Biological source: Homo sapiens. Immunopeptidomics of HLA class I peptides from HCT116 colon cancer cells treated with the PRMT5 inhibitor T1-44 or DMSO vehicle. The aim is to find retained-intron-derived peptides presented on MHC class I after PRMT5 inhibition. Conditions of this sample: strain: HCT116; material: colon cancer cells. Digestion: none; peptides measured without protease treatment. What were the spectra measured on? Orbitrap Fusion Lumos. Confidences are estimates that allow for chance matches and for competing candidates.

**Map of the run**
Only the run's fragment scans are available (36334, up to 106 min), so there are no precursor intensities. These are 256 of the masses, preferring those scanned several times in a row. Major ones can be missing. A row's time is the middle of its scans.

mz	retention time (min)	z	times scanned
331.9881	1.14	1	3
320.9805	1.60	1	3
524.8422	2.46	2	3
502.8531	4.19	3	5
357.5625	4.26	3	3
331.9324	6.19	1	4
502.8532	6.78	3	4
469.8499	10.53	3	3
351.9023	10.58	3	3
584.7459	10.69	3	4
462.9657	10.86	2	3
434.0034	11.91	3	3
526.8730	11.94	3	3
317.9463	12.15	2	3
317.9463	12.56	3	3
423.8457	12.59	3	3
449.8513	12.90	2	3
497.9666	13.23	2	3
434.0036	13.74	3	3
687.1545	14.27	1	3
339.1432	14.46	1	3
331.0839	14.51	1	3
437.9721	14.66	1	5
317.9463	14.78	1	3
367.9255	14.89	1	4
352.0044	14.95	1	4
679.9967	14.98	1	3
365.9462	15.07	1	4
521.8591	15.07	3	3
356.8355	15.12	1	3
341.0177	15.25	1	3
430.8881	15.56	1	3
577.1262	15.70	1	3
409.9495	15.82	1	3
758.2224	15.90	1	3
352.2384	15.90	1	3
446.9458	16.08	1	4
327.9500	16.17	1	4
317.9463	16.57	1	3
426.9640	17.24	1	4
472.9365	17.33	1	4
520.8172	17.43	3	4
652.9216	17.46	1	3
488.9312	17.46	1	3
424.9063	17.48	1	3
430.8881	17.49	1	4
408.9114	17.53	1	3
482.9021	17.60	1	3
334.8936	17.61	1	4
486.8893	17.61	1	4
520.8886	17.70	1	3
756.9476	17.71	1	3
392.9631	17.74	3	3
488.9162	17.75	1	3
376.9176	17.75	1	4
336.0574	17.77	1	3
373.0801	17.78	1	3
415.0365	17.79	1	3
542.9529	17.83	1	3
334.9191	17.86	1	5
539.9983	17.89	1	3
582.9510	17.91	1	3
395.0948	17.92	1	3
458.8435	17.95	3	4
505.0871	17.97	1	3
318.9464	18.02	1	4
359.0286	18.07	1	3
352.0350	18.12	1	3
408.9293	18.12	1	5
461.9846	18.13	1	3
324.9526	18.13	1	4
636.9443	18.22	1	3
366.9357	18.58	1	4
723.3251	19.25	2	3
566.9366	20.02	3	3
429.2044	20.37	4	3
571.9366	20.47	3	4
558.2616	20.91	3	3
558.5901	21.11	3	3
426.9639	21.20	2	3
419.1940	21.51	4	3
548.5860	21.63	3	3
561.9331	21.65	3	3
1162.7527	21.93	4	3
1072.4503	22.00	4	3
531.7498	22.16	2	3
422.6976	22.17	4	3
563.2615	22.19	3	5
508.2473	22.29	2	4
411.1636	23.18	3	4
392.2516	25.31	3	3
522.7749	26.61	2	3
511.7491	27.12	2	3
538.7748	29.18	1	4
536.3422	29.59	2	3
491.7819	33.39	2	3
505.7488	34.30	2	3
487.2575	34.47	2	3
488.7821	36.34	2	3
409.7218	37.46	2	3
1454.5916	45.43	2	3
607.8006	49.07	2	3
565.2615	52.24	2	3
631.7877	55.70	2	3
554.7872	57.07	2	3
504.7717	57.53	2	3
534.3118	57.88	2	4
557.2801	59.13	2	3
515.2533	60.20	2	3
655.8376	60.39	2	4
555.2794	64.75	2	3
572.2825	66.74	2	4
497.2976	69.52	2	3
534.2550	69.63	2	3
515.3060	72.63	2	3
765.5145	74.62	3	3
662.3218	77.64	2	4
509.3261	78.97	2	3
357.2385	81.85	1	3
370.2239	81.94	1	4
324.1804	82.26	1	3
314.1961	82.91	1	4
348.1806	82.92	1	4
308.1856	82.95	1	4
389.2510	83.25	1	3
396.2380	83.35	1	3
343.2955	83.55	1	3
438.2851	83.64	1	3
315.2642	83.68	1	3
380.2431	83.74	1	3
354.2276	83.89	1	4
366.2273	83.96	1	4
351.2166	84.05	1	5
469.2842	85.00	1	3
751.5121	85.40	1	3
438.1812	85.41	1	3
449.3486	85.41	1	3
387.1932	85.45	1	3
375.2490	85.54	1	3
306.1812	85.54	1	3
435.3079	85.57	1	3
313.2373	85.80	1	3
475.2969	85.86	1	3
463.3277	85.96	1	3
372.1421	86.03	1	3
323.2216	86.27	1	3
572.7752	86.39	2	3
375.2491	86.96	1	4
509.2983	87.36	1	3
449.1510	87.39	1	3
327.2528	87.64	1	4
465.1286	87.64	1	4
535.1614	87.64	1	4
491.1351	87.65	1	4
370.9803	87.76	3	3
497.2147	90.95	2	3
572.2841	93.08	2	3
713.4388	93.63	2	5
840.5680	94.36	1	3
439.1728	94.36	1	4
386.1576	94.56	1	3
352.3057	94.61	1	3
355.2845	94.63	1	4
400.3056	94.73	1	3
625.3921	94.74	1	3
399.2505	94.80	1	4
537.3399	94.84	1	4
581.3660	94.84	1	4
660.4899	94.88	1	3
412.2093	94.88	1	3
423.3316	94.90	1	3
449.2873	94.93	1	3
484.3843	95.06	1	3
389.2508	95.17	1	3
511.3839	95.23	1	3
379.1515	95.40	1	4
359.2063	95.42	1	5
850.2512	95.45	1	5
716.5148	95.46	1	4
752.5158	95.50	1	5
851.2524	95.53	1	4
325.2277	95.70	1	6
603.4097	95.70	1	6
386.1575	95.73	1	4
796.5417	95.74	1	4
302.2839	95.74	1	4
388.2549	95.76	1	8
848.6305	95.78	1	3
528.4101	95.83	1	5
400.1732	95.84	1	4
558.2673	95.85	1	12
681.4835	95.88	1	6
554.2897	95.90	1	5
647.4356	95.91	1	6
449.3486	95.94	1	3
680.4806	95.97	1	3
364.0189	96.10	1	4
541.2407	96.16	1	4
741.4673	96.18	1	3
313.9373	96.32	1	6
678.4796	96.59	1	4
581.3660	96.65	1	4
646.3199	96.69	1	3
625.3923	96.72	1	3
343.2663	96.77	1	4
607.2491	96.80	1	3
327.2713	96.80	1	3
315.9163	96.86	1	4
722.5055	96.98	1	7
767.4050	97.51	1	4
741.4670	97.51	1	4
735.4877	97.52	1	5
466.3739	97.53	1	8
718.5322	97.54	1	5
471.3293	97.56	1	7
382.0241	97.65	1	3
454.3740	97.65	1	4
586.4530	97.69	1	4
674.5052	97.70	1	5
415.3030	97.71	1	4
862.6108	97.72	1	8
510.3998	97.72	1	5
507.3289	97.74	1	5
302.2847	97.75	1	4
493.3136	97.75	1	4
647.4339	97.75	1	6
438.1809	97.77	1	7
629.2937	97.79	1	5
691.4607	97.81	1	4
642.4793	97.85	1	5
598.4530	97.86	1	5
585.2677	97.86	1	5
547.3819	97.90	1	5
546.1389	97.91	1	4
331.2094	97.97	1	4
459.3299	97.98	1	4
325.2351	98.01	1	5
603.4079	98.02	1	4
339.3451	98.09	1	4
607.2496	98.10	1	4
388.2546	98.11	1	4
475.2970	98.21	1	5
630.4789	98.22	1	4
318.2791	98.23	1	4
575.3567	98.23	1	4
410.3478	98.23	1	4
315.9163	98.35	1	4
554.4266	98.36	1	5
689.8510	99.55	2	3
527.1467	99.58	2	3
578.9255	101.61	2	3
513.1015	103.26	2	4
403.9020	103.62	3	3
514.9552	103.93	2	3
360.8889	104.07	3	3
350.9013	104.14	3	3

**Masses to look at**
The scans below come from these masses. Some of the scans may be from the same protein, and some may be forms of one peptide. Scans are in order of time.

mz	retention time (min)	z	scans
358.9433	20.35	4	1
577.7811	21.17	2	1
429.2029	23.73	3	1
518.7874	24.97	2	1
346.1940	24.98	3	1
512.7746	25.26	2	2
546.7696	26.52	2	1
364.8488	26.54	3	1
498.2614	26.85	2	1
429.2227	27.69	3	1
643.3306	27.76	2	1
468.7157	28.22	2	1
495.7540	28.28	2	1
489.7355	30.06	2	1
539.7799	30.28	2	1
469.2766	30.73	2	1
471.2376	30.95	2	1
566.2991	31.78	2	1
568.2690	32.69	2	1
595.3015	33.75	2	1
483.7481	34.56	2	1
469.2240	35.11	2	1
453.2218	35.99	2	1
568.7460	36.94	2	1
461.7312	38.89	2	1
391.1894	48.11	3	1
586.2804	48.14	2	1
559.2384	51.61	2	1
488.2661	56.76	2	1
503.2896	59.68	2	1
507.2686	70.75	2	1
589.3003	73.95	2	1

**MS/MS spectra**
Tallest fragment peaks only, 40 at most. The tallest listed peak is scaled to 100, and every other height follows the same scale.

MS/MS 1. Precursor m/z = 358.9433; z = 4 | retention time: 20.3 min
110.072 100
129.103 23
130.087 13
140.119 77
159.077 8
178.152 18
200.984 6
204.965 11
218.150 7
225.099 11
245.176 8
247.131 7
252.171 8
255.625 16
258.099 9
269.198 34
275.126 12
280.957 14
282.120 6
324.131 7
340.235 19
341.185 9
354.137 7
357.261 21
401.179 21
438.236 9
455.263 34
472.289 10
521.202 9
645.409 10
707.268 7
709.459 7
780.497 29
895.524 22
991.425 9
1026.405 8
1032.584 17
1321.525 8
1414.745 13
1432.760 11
ID: REDHDKRRHLA
Confidence: good
Other contenders: none
What each peak is:
ion	m/z
y6	780.497
y7	895.524
y8	1032.584
b3	401.179
b4-NH3	521.202
parent	1432.760
imm H	110.072

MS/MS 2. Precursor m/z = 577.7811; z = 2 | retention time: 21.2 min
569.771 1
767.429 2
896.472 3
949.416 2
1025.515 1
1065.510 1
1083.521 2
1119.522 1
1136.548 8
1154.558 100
ID: EEERREHVA
Confidence: good
Other contenders: none
What each peak is:
ion	m/z
y6	767.429
y7	896.472
y8	1025.515
b8	1065.510
b7-NH3	949.416
parent	1154.558

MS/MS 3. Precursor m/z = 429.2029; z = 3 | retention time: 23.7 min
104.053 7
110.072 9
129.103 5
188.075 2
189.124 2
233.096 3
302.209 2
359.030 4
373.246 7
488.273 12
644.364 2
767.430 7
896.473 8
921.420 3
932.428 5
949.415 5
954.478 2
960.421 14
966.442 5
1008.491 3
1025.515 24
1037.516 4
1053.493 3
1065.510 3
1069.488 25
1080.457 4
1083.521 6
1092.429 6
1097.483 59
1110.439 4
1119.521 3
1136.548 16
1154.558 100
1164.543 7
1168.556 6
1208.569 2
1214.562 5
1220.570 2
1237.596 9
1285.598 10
Relative to scan 2, the neutral mass is about 131.04 Da heavier. The peaks in common include that scan's y6, y7 and y8.
ID: MEEERREHVA
Confidence: firm
Other contenders: none
What each peak is:
ion	m/z
y2	189.124
y6	767.430
y7	896.473
y8	1025.515
y9	1154.558
b7	960.421
b8	1097.483
y8-NH3	1008.491
y9-H2O	1136.548
b8-NH3	1080.457
a2	233.096
a7	932.428
a8	1069.488
parent	1285.598
imm M	104.053
imm H	110.072

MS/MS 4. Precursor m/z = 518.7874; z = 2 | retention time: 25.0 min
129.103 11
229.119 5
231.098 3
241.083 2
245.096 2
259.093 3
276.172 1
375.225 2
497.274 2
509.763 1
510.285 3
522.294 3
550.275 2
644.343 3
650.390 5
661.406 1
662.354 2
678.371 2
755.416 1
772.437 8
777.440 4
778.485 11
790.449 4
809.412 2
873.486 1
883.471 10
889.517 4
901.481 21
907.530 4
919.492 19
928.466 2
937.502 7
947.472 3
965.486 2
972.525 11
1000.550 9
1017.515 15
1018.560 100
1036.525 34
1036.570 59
ID: EEKKFKEV
Confidence: firm
Other contenders: none
What each peak is:
ion	m/z
y3	375.225
y4	522.294
y5	650.390
y6	778.485
y7	907.530
b2	259.093
b5	662.354
b6	790.449
b7	919.492
y2-H2O	229.119
y7-H2O	889.517
b2-H2O	241.083
b4-H2O	497.274
b5-H2O	644.343
b6-H2O	772.437
b7-H2O	901.481
a2	231.098
parent	1036.570

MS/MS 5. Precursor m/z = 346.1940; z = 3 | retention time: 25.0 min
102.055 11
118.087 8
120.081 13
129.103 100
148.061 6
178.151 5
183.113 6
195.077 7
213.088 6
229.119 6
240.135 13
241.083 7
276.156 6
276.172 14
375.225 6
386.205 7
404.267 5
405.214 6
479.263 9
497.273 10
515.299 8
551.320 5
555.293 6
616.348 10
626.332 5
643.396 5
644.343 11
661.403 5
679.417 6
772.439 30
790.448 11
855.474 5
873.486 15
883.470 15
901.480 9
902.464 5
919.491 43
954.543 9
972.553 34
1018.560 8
Same neutral mass as scan 4, at another charge and at about the same time. Shared peaks include scan 4's b6, b7 and y3.
ID: EEKKFKEV
Confidence: good
Other contenders: none
What each peak is:
ion	m/z
y1	118.087
y3	375.225
b6	790.448
b7	919.491
y2-H2O	229.119
b2-H2O	241.083
b4-H2O	497.273
b5-H2O	644.343
b6-H2O	772.439
b7-H2O	901.480
b7-NH3	902.464
a1	102.055
int. KKF	404.267
int. FKE	405.214
imm F	120.081

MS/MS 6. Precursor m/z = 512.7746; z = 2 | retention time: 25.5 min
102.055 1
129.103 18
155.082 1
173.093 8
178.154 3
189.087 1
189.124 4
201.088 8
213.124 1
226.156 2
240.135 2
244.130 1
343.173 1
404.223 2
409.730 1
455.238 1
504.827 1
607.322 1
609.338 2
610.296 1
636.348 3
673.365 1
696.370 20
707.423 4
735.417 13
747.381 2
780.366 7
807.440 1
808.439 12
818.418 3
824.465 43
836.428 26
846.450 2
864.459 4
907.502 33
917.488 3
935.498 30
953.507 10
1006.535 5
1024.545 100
ID: AEKSRTYVA
Confidence: firm
Other contenders: none
What each peak is:
ion	m/z
y2	189.124
y5	609.338
y6	696.370
y7	824.465
y8	953.507
b2	201.088
b6	673.365
b7	836.428
b8	935.498
y7-NH3	807.440
y7-NH3^2	404.223
b7-H2O	818.418
b8-H2O	917.488
a2	173.093
a7	808.439
a8	907.502
parent	1024.545
imm E	102.055

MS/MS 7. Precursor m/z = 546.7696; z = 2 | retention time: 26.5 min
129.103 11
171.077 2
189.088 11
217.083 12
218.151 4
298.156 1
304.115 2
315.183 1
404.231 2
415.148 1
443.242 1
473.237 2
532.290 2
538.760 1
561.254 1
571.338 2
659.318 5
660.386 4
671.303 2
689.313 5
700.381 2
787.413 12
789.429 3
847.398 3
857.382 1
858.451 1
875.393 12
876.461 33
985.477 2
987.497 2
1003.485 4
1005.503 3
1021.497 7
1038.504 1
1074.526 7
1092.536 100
ID: SESEKQWKA
Confidence: firm
Other contenders: none
What each peak is:
ion	m/z
y2	218.151
y3	404.231
y4	532.290
y5	660.386
y6	789.429
y7	876.461
y8	1005.503
b2	217.083
b3	304.115
b5	561.254
b6	689.313
b7	875.393
b8	1003.485
y7-H2O	858.451
y8-H2O	987.497
b4-H2O	415.148
b6-H2O	671.303
b7-H2O	857.382
b8-H2O	985.477
a2	189.088
a7	847.398
parent	1092.536
int. WK	315.183
int. KQW	443.242
int. SEKQ	473.237
int. KQWK	571.338

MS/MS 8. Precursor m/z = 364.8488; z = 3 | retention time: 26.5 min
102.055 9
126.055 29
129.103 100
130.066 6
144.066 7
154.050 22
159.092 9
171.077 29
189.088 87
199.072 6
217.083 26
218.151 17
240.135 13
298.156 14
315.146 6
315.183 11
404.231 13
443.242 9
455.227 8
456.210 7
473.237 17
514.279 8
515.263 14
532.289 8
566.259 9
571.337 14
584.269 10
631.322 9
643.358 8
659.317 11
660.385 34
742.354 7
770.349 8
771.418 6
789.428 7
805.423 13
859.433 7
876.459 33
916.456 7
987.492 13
The same neutral mass as scan 7, at another charge and at about the same time. The peaks in common include that scan's b2, y2, y3, y4, y5, y6 and y7.
ID: SESEKQWKA
Confidence: firm
Other contenders: none
What each peak is:
ion	m/z
y2	218.151
y3	404.231
y4	532.289
y5	660.385
y6	789.428
y7	876.459
b2	217.083
y4-H2O	514.279
y4-NH3	515.263
y5-NH3	643.358
y6-H2O	771.418
y7-NH3	859.433
y8-H2O	987.492
b2-H2O	199.072
a2	189.088
int. QW	315.146
int. WK	315.183
int. KQW	443.242
int. SEKQ	473.237
int. KQWK	571.337
imm E	102.055
imm W	159.092

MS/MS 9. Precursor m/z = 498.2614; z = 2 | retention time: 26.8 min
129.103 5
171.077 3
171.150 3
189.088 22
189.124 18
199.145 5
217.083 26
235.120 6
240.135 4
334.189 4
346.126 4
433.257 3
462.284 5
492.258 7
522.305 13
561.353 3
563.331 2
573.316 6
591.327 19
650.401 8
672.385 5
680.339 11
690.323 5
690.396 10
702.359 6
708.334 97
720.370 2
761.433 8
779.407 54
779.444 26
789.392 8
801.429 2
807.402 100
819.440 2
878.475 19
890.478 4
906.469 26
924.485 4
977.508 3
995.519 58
ID: SEEKPHVVA
Confidence: firm
Other contenders: none
What each peak is:
ion	m/z
y2	189.124
y5	522.305
y6	650.401
y7	779.444
b2	217.083
b3	346.126
b6	708.334
b7	807.402
b8	906.469
y7-H2O	761.433
y8-H2O	890.478
b6-H2O	690.323
b7-H2O	789.392
a2	189.088
a6	680.339
a7	779.407
a8	878.475
parent	995.519
int. VV-CO	171.150
int. VV	199.145
int. PH	235.120
int. PHV	334.189
int. PHVV	433.257
int. KPHV	462.284
int. EKPH	492.258

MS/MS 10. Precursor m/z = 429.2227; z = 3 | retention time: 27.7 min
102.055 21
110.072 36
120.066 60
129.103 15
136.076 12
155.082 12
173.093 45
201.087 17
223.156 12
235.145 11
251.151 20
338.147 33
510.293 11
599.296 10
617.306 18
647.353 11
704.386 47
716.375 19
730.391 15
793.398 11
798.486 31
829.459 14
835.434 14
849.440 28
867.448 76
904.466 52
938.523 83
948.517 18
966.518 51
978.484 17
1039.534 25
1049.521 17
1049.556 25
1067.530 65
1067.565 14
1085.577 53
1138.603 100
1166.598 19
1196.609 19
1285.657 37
ID: AEHLTSHKYVT
Confidence: firm
Other contenders: none
What each peak is:
ion	m/z
y1	120.066
y4	510.293
y5	647.353
y7	835.434
y8	948.517
y9	1085.577
b2	201.087
b3	338.147
b8	904.466
b9	1067.530
b10	1166.598
y1-H2O	102.055
y6-H2O	716.375
y9-H2O	1067.565
y10-H2O	1196.609
y10-NH3^2	599.296
b9-H2O	1049.521
a2	173.093
a9	1039.534
a10	1138.603
parent	1285.657
int. HL-CO	223.156
int. HL	251.151
imm H	110.072
imm Y	136.076

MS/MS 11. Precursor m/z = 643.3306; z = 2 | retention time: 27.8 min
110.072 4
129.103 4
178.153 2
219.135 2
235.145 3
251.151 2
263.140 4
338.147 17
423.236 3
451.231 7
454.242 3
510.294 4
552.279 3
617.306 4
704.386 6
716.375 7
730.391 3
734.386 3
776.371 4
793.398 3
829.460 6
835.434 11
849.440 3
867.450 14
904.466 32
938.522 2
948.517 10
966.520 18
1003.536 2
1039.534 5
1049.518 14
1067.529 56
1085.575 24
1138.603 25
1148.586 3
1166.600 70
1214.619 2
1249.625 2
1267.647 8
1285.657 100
Same neutral mass as scan 10, at another charge and at about the same time. Shared peaks include scan 10's b3, b8, b9, b10, y4, y7, y8 and y9.
ID: AEHLTSHKYVT
Confidence: firm
Other contenders: none
What each peak is:
ion	m/z
y2	219.135
y4	510.294
y6	734.386
y7	835.434
y8	948.517
y9	1085.575
y10	1214.619
b3	338.147
b4	451.231
b5	552.279
b7	776.371
b8	904.466
b9	1067.529
b10	1166.600
y6-H2O	716.375
b9-H2O	1049.518
b10-H2O	1148.586
a4	423.236
a9	1039.534
a10	1138.603
parent	1285.657
int. YV-CO	235.145
int. HL	251.151
int. YV	263.140
int. TSHK	454.242
imm H	110.072

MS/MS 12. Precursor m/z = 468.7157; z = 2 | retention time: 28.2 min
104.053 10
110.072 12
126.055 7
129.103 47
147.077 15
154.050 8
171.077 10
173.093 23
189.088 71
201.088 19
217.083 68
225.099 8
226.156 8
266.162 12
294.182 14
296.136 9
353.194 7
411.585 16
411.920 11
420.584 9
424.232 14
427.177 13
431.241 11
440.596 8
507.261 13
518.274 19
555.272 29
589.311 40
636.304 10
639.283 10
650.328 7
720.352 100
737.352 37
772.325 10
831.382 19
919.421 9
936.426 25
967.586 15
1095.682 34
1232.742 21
ID: SEMASHKF
Confidence: firm
Other contenders: none
What each peak is:
ion	m/z
y2	294.182
y3	431.241
y4	518.274
y5	589.311
y6	720.352
b2	217.083
y7-H2O	831.382
a2	189.088
parent	936.426
int. SH	225.099
int. HK	266.162
int. ASH	296.136
int. SHK	353.194
int. ASHK	424.232
int. MASH	427.177
imm M	104.053
imm H	110.072

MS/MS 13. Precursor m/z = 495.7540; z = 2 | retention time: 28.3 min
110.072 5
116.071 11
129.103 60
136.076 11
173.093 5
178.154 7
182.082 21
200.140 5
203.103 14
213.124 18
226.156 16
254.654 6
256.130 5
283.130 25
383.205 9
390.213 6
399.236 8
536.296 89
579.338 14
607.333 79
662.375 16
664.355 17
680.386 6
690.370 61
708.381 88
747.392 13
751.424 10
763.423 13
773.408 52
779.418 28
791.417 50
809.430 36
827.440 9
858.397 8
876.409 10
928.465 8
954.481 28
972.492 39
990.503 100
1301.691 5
ID: REIHATTY
Confidence: firm
Other contenders: none
What each peak is:
ion	m/z
y1	182.082
y2	283.130
b3	399.236
b4	536.296
b5	607.333
b6	708.381
b7	809.430
b6-H2O	690.370
b7-H2O	791.417
a5	579.338
a6	680.386
parent	990.503
int. AT	173.093
int. TT	203.103
imm H	110.072
imm Y	136.076

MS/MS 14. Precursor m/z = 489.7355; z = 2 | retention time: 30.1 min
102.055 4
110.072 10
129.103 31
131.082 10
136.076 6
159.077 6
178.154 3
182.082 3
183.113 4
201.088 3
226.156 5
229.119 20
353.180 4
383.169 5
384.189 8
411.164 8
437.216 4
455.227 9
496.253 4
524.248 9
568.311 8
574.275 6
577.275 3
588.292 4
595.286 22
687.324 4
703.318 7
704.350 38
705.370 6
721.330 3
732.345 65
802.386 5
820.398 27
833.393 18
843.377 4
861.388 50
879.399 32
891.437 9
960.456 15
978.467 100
ID: SADHLAHEV
Confidence: firm
Other contenders: none
What each peak is:
ion	m/z
y3	384.189
y4	455.227
y5	568.311
y6	705.370
y7	820.398
y8	891.437
b2	159.077
b4	411.164
b5	524.248
b6	595.286
b7	732.345
b8	861.388
y2-H2O	229.119
y4-H2O	437.216
y7-H2O	802.386
b6-H2O	577.275
b8-H2O	843.377
a2	131.082
a4	383.169
a5	496.253
a7	704.350
a8	833.393
parent	978.467
imm E	102.055
imm H	110.072

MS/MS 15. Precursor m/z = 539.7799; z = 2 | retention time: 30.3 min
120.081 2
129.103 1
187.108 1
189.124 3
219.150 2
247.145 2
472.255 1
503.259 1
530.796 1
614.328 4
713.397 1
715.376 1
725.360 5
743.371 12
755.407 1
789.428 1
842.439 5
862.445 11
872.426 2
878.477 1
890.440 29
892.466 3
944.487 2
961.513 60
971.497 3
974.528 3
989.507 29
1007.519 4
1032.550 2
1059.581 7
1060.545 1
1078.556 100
ID: AEREKEFVA
Confidence: firm
Other contenders: none
What each peak is:
ion	m/z
y2	189.124
y7	878.477
y8	1007.519
b5	614.328
b6	743.371
b7	890.440
b8	989.507
b6-H2O	725.360
b7-H2O	872.426
b8-H2O	971.497
a6	715.376
a7	862.445
a8	961.513
parent	1078.556
imm F	120.081

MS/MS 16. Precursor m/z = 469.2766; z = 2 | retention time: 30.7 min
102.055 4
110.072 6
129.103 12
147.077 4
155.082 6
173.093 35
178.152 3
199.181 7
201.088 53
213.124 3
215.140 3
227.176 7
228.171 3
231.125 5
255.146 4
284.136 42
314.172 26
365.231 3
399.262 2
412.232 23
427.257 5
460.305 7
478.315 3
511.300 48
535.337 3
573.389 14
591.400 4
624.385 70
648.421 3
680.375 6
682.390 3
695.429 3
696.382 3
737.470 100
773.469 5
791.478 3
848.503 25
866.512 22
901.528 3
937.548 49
ID: AELLVKHGA
Confidence: firm
Other contenders: none
What each peak is:
ion	m/z
y2	147.077
y3	284.136
y4	412.232
y5	511.300
y6	624.385
y7	737.470
y8	866.512
b2	201.088
b3	314.172
b4	427.257
b7	791.478
b8	848.503
b7-H2O	773.469
a2	173.093
a4	399.262
parent	937.548
int. LL-CO	199.181
int. LL	227.176
int. VK	228.171
int. VKH	365.231
int. LVKH	478.315
imm E	102.055
imm H	110.072

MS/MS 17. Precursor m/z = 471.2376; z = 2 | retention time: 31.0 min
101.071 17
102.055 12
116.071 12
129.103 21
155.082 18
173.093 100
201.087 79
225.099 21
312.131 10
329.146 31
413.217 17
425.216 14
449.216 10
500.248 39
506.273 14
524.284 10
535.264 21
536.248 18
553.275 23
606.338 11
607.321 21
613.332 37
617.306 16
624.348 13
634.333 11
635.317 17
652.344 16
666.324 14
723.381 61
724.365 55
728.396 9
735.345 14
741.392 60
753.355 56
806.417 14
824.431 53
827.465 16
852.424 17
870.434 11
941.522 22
ID: AEQLSHSVA
Confidence: firm
Other contenders: none
What each peak is:
ion	m/z
y4	413.217
y5	500.248
y6	613.332
y7	741.392
y8	870.434
b2	201.087
b3	329.146
b6	666.324
b7	753.355
b8	852.424
y7-H2O	723.381
y7-NH3	724.365
b7-H2O	735.345
a2	173.093
a8	824.431
int. SH	225.099
int. SHS	312.131
int. LSHS	425.216
imm Q	101.071
imm E	102.055

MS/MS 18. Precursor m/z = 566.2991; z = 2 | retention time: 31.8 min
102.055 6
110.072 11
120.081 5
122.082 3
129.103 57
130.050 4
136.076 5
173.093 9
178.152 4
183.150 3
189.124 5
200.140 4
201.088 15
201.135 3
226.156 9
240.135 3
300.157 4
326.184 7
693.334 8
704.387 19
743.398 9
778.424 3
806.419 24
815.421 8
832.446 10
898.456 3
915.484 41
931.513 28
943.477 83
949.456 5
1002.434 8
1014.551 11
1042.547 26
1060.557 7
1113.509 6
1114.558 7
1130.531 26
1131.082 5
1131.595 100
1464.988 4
ID: AEVQHQLHVA
Confidence: firm
Other contenders: none
What each peak is:
ion	m/z
y2	189.124
y3	326.184
y6	704.387
y7	832.446
y8	931.513
y9	1060.557
b2	201.088
b3	300.157
b6	693.334
b7	806.419
b8	943.477
b9	1042.547
y7-NH3	815.421
a2	173.093
a7	778.424
a8	915.484
a9	1014.551
parent	1131.595
imm E	102.055
imm H	110.072

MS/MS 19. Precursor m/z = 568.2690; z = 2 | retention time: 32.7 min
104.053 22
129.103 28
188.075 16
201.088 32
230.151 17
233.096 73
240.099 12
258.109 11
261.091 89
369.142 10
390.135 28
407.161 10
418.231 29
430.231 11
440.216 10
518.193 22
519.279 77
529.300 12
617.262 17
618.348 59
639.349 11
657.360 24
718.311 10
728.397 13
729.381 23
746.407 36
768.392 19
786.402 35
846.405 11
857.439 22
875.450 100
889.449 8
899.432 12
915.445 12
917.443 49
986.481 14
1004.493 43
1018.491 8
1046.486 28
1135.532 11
ID: MEEQVTKAEA
Confidence: firm
Other contenders: none
What each peak is:
ion	m/z
y4	418.231
y5	519.279
y6	618.348
y7	746.407
y8	875.450
y9	1004.493
b2	261.091
b3	390.135
b4	518.193
b5	617.262
b6	718.311
b7	846.405
b8	917.443
b9	1046.486
y2-H2O	201.088
y7-H2O	728.397
y7-NH3	729.381
y8-H2O	857.439
y9-H2O	986.481
b8-H2O	899.432
a2	233.096
a8	889.449
a9	1018.491
parent	1135.532
int. TK	230.151
int. EQ-H2O	240.099
int. EQ	258.109
int. TKAE	430.231
imm M	104.053

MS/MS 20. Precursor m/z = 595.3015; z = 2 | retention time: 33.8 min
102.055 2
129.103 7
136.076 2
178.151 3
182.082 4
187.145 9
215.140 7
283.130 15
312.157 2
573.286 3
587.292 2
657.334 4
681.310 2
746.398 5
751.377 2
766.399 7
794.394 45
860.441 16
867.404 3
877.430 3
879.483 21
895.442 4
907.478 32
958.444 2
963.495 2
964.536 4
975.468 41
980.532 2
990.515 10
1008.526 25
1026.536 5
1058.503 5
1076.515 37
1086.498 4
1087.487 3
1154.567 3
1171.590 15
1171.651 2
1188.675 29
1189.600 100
ID: LTDNGRHITY
Confidence: firm
Other contenders: none
What each peak is:
ion	m/z
y1	182.082
y2	283.130
y6	746.398
y7	860.441
y8	975.468
y9	1076.515
b2	215.140
b6	657.334
b7	794.394
b8	907.478
b9	1008.526
y8-NH3	958.444
y9-H2O	1058.503
b3-H2O	312.157
b9-H2O	990.515
a2	187.145
a7	766.399
a8	879.483
a9	980.532
parent	1189.600
imm Y	136.076

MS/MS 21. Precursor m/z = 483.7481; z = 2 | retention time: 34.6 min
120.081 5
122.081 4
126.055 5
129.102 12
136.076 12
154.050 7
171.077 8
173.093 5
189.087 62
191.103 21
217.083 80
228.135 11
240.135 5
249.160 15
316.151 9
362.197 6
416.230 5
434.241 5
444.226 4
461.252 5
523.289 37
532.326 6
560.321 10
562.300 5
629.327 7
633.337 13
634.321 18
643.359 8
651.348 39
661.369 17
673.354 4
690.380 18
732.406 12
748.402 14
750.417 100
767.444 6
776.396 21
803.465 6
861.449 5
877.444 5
ID: SEVQKGFTA
Confidence: firm
Other contenders: none
What each peak is:
ion	m/z
y2	191.103
y5	523.289
y6	651.348
y7	750.417
b2	217.083
b3	316.151
b6	629.327
b7	776.396
b8	877.444
y2-H2O	173.093
y6-H2O	633.337
y6-NH3	634.321
y7-H2O	732.406
y8-H2O	861.449
a2	189.087
a7	748.402
int. VQ	228.135
int. KGFT	434.241
int. QKGF	461.252
imm F	120.081

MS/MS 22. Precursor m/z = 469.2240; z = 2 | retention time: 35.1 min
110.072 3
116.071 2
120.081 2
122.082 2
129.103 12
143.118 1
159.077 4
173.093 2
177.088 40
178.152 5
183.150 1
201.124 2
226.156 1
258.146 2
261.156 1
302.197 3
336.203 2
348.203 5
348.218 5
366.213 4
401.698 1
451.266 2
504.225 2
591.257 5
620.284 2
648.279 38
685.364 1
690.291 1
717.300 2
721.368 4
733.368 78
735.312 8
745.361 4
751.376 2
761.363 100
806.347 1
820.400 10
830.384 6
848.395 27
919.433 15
ID: SERMSGLSA
Confidence: firm
Other contenders: none
What each peak is:
ion	m/z
y2	177.088
y7	721.368
b4	504.225
b5	591.257
b6	648.279
b7	761.363
b8	848.395
y2-H2O	159.077
b8-H2O	830.384
a6	620.284
a7	733.368
a8	820.400
int. LS	201.124
int. SGL	258.146

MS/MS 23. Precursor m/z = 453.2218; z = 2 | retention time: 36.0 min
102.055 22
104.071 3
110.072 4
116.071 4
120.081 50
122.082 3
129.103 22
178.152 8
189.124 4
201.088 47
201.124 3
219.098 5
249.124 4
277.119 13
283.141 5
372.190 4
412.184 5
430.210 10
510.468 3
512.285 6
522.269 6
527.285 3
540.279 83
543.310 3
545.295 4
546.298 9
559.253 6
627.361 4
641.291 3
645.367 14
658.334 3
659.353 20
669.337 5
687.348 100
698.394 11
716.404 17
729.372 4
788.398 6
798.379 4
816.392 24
ID: KEGGPAFEA
Confidence: firm
Other contenders: none
What each peak is:
ion	m/z
y2	219.098
b4	372.190
b6	540.279
b7	687.348
b8	816.392
y2-H2O	201.088
b6-H2O	522.269
b7-H2O	669.337
b8-H2O	798.379
a6	512.285
a7	659.353
a8	788.398
int. FE-CO	249.124
int. FE	277.119
int. GGPA	283.141
imm E	102.055
imm F	120.081

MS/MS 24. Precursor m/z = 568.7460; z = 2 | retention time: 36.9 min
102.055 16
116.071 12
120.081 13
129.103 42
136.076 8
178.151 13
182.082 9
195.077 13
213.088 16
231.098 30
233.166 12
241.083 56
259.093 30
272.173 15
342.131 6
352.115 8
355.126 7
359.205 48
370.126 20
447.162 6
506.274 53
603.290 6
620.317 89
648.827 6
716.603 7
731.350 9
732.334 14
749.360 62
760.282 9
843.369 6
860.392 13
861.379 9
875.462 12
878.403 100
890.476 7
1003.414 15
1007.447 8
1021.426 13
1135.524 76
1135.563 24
ID: EEEENFSRP
Confidence: firm
Other contenders: none
What each peak is:
ion	m/z
y1	116.071
y2	272.173
y3	359.205
y4	506.274
y5	620.317
y6	749.360
y7	878.403
y8	1007.447
b2	259.093
b8	1021.426
y5-NH3	603.290
y6-H2O	731.350
y6-NH3	732.334
y7-H2O	860.392
y7-NH3	861.379
b2-H2O	241.083
b3-H2O	370.126
b6-H2O	760.282
b8-H2O	1003.414
a1	102.055
a2	231.098
imm F	120.081

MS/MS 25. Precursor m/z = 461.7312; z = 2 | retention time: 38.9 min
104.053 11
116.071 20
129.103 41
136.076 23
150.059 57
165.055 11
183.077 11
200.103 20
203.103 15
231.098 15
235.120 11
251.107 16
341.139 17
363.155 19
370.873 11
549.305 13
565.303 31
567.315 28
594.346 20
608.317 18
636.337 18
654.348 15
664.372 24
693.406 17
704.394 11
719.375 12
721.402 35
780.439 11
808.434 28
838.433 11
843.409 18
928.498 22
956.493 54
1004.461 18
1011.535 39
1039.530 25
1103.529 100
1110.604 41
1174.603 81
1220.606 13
ID: EEVKVSTM
Confidence: firm
Other contenders: none
What each peak is:
ion	m/z
y1	150.059
y2	251.107
y5	565.303
y6	664.372
b4-NH3^2	235.120
b5-H2O	567.315
b6-H2O	654.348
a2	231.098
imm M	104.053

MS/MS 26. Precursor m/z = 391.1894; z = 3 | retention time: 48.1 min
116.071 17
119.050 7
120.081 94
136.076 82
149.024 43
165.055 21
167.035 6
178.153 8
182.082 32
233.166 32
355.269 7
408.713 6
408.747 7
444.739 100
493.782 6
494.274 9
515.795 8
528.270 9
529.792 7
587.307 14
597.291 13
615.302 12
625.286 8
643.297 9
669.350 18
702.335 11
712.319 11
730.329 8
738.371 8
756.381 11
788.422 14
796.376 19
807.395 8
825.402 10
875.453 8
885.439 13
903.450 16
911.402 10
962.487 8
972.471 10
ID: FLDHRFSSY
Confidence: firm
Other contenders: none
What each peak is:
ion	m/z
y1	182.082
y6	796.376
y7	911.402
b5	669.350
b6^2	408.713
b7	903.450
b7-H2O	885.439
b8-H2O	972.471
a2	233.166
a7	875.453
int. HRFS	528.270
imm F	120.081
imm Y	136.076

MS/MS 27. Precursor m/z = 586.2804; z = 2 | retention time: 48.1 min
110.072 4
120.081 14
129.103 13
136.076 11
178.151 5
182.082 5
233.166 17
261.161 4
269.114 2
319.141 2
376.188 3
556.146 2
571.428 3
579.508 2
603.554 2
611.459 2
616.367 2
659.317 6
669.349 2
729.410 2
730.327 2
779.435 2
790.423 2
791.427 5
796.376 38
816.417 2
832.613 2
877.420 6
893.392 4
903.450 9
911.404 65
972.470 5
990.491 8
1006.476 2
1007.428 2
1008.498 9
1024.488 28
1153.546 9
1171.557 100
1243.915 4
The same neutral mass as scan 26, in a different charge state and at about the same time. The peaks in common include that scan's b5, b7, y1, y6 and y7.
ID: FLDHRFSSY
Confidence: firm
Other contenders: none
What each peak is:
ion	m/z
y1	182.082
y2	269.114
y5	659.317
y6	796.376
y7	911.404
y8	1024.488
b2	261.161
b3	376.188
b5	669.349
b6	816.417
b7	903.450
b8	990.491
y7-H2O	893.392
y8-H2O	1006.476
b8-H2O	972.470
a2	233.166
parent	1171.557
imm H	110.072
imm F	120.081
imm Y	136.076

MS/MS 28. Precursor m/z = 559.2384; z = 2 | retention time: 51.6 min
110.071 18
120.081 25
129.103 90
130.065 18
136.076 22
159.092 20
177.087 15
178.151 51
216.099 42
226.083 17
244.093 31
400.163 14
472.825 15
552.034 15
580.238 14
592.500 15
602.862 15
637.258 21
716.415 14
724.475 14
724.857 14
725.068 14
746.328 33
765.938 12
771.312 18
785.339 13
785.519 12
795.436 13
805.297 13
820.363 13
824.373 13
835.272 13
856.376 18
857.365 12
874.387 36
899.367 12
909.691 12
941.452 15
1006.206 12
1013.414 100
ID: NEQFDHWAA
Confidence: good
Other contenders: none
What each peak is:
ion	m/z
y6	746.328
y7	874.387
b2	244.093
b6	771.312
y7-H2O	856.376
y7-NH3	857.365
b2-H2O	226.083
a2	216.099
int. FDH	400.163
imm H	110.071
imm F	120.081
imm W	159.092

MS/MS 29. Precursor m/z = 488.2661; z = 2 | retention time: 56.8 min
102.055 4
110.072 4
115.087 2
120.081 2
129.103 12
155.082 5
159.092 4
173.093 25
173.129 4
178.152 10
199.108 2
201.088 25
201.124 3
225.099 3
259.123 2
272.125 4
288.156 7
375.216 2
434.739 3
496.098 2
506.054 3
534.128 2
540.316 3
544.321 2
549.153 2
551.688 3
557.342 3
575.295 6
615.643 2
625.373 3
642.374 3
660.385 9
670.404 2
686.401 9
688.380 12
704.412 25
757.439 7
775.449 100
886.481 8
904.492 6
ID: AEAFRLPTA
Confidence: firm
Other contenders: none
What each peak is:
ion	m/z
y3	288.156
y5	557.342
y6	704.412
y7	775.449
y8	904.492
b2	201.088
b3	272.125
b5	575.295
b6	688.380
b8	886.481
y5-NH3	540.316
y6-H2O	686.401
y7-H2O	757.439
b8-H2O^2	434.739
a2	173.093
a6	660.385
int. PT	199.108
int. AFR	375.216
imm E	102.055
imm F	120.081

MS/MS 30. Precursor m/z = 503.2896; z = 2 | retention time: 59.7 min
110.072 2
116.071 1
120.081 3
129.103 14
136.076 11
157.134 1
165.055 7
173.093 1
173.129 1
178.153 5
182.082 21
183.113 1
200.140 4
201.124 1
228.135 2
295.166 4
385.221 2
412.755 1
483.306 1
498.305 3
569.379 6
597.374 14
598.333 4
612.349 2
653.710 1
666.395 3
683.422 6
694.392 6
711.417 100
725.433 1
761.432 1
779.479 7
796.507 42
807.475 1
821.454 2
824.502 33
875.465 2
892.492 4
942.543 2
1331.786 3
ID: IDRLVNIY
Confidence: firm
Other contenders: none
What each peak is:
ion	m/z
y1	182.082
y2	295.166
y7	892.492
b3	385.221
b4	498.305
b5	597.374
b6	711.417
b7	824.502
b7^2	412.755
y7-NH3	875.465
b6-NH3	694.392
b7-NH3	807.475
a2	201.124
a5	569.379
a6	683.422
a7	796.507
int. NI-CO	200.140
int. NI	228.135
int. RLVN	483.306
imm Y	136.076

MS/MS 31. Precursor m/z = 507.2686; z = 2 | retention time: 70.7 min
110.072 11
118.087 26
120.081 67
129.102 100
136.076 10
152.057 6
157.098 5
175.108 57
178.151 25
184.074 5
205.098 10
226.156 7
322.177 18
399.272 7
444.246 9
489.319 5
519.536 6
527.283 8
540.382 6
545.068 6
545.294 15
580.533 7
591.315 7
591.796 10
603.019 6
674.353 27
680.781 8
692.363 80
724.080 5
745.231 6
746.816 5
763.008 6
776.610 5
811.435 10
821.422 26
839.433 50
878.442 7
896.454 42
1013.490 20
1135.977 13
ID: KSIDTFFGV
Confidence: good
Other contenders: none
What each peak is:
ion	m/z
y1	118.087
y2	175.108
y3	322.177
b4	444.246
b5	545.294
b6	692.363
b7	839.433
b8	896.454
y2-H2O	157.098
b5-H2O	527.283
b6-H2O	674.353
b7-H2O	821.422
b8-H2O	878.442
a7	811.435
int. FG	205.098
imm F	120.081

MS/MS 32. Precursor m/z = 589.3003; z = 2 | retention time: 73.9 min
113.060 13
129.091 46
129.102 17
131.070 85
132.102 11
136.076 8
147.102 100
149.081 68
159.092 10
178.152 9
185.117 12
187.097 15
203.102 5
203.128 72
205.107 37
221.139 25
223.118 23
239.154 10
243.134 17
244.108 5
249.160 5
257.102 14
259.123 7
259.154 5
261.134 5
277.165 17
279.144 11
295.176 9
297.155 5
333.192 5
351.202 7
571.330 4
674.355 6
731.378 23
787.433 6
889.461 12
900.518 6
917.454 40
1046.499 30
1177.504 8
ID: KLVDSMGWEL
Confidence: good
Other contenders: none
What each peak is:
ion	m/z
y1	132.102
b6	674.355
b7	731.378
b8	917.454
b9	1046.499
y2-H2O	243.134
a8	889.461
imm W	159.092

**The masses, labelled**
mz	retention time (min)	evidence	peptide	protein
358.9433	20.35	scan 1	REDHDKRRHLA	BPTF
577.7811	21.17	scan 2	EEERREHVA	SEPTIN7
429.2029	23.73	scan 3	MEEERREHVA	SEPTIN7
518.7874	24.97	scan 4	EEKKFKEV	DNAJC7
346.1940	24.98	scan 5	EEKKFKEV	DNAJC7
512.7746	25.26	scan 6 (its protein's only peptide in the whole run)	AEKSRTYVA	TXLNA (rests on one peptide)
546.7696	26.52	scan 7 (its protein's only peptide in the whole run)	SESEKQWKA	CDKN2AIPNL (rests on one peptide)
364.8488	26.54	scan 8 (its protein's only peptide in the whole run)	SESEKQWKA	CDKN2AIPNL (rests on one peptide)
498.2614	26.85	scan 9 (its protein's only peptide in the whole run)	SEEKPHVVA	GYS1 (rests on one peptide)
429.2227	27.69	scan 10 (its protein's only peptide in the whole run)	AEHLTSHKYVT	MBNL1 (rests on one peptide)
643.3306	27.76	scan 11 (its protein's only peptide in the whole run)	AEHLTSHKYVT	MBNL1 (rests on one peptide)
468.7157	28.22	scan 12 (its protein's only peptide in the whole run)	SEMASHKF	PDE4A (rests on one peptide)
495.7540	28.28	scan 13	REIHATTY	STN1
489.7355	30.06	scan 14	SADHLAHEV	PGM3
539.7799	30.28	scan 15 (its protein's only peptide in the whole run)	AEREKEFVA	STX7 (rests on one peptide)
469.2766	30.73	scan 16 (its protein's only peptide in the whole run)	AELLVKHGA	TNKS2 (rests on one peptide)
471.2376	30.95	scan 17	AEQLSHSVA	GSE1
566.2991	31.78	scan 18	AEVQHQLHVA	EDC4
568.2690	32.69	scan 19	MEEQVTKAEA	BLOC1S4
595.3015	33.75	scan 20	LTDNGRHITY	TSC2
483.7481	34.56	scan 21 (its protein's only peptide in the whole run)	SEVQKGFTA	STPG1 (rests on one peptide)
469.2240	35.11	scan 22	SERMSGLSA	GSE1
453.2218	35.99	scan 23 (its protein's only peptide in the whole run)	KEGGPAFEA	ARHGAP21 (rests on one peptide)
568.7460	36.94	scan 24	EEEENFSRP	DNAJC21
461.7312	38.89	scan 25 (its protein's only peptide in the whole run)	EEVKVSTM	CNOT4 (rests on one peptide)
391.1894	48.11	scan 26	FLDHRFSSY	ASNS
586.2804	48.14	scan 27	FLDHRFSSY	ASNS
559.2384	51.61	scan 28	NEQFDHWAA	RECQL4
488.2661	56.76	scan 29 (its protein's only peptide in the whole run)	AEAFRLPTA	GIPC1 (rests on one peptide)
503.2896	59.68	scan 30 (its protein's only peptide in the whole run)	IDRLVNIY	XRN2 (rests on one peptide)
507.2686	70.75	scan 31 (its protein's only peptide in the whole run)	KSIDTFFGV	RNASEH2B (rests on one peptide)
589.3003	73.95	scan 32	KLVDSMGWEL	RECQL4

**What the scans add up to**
- Scans 2 and 3: 2 peptides of Septin-7 (SEPTIN7, Q16181). These scans cover residues 339-348 of its 437 residues.
- Scans 17 and 22: 2 peptides of Genetic suppressor element 1 (GSE1, Q14687). These scans cover residues 320-328 and 1165-1173 of its 1217 residues.
- Scans 28 and 32: 2 peptides of ATP-dependent DNA helicase Q4 (RECQL4, O94761). These scans cover residues 406-414 and 991-1000 of its 1208 residues.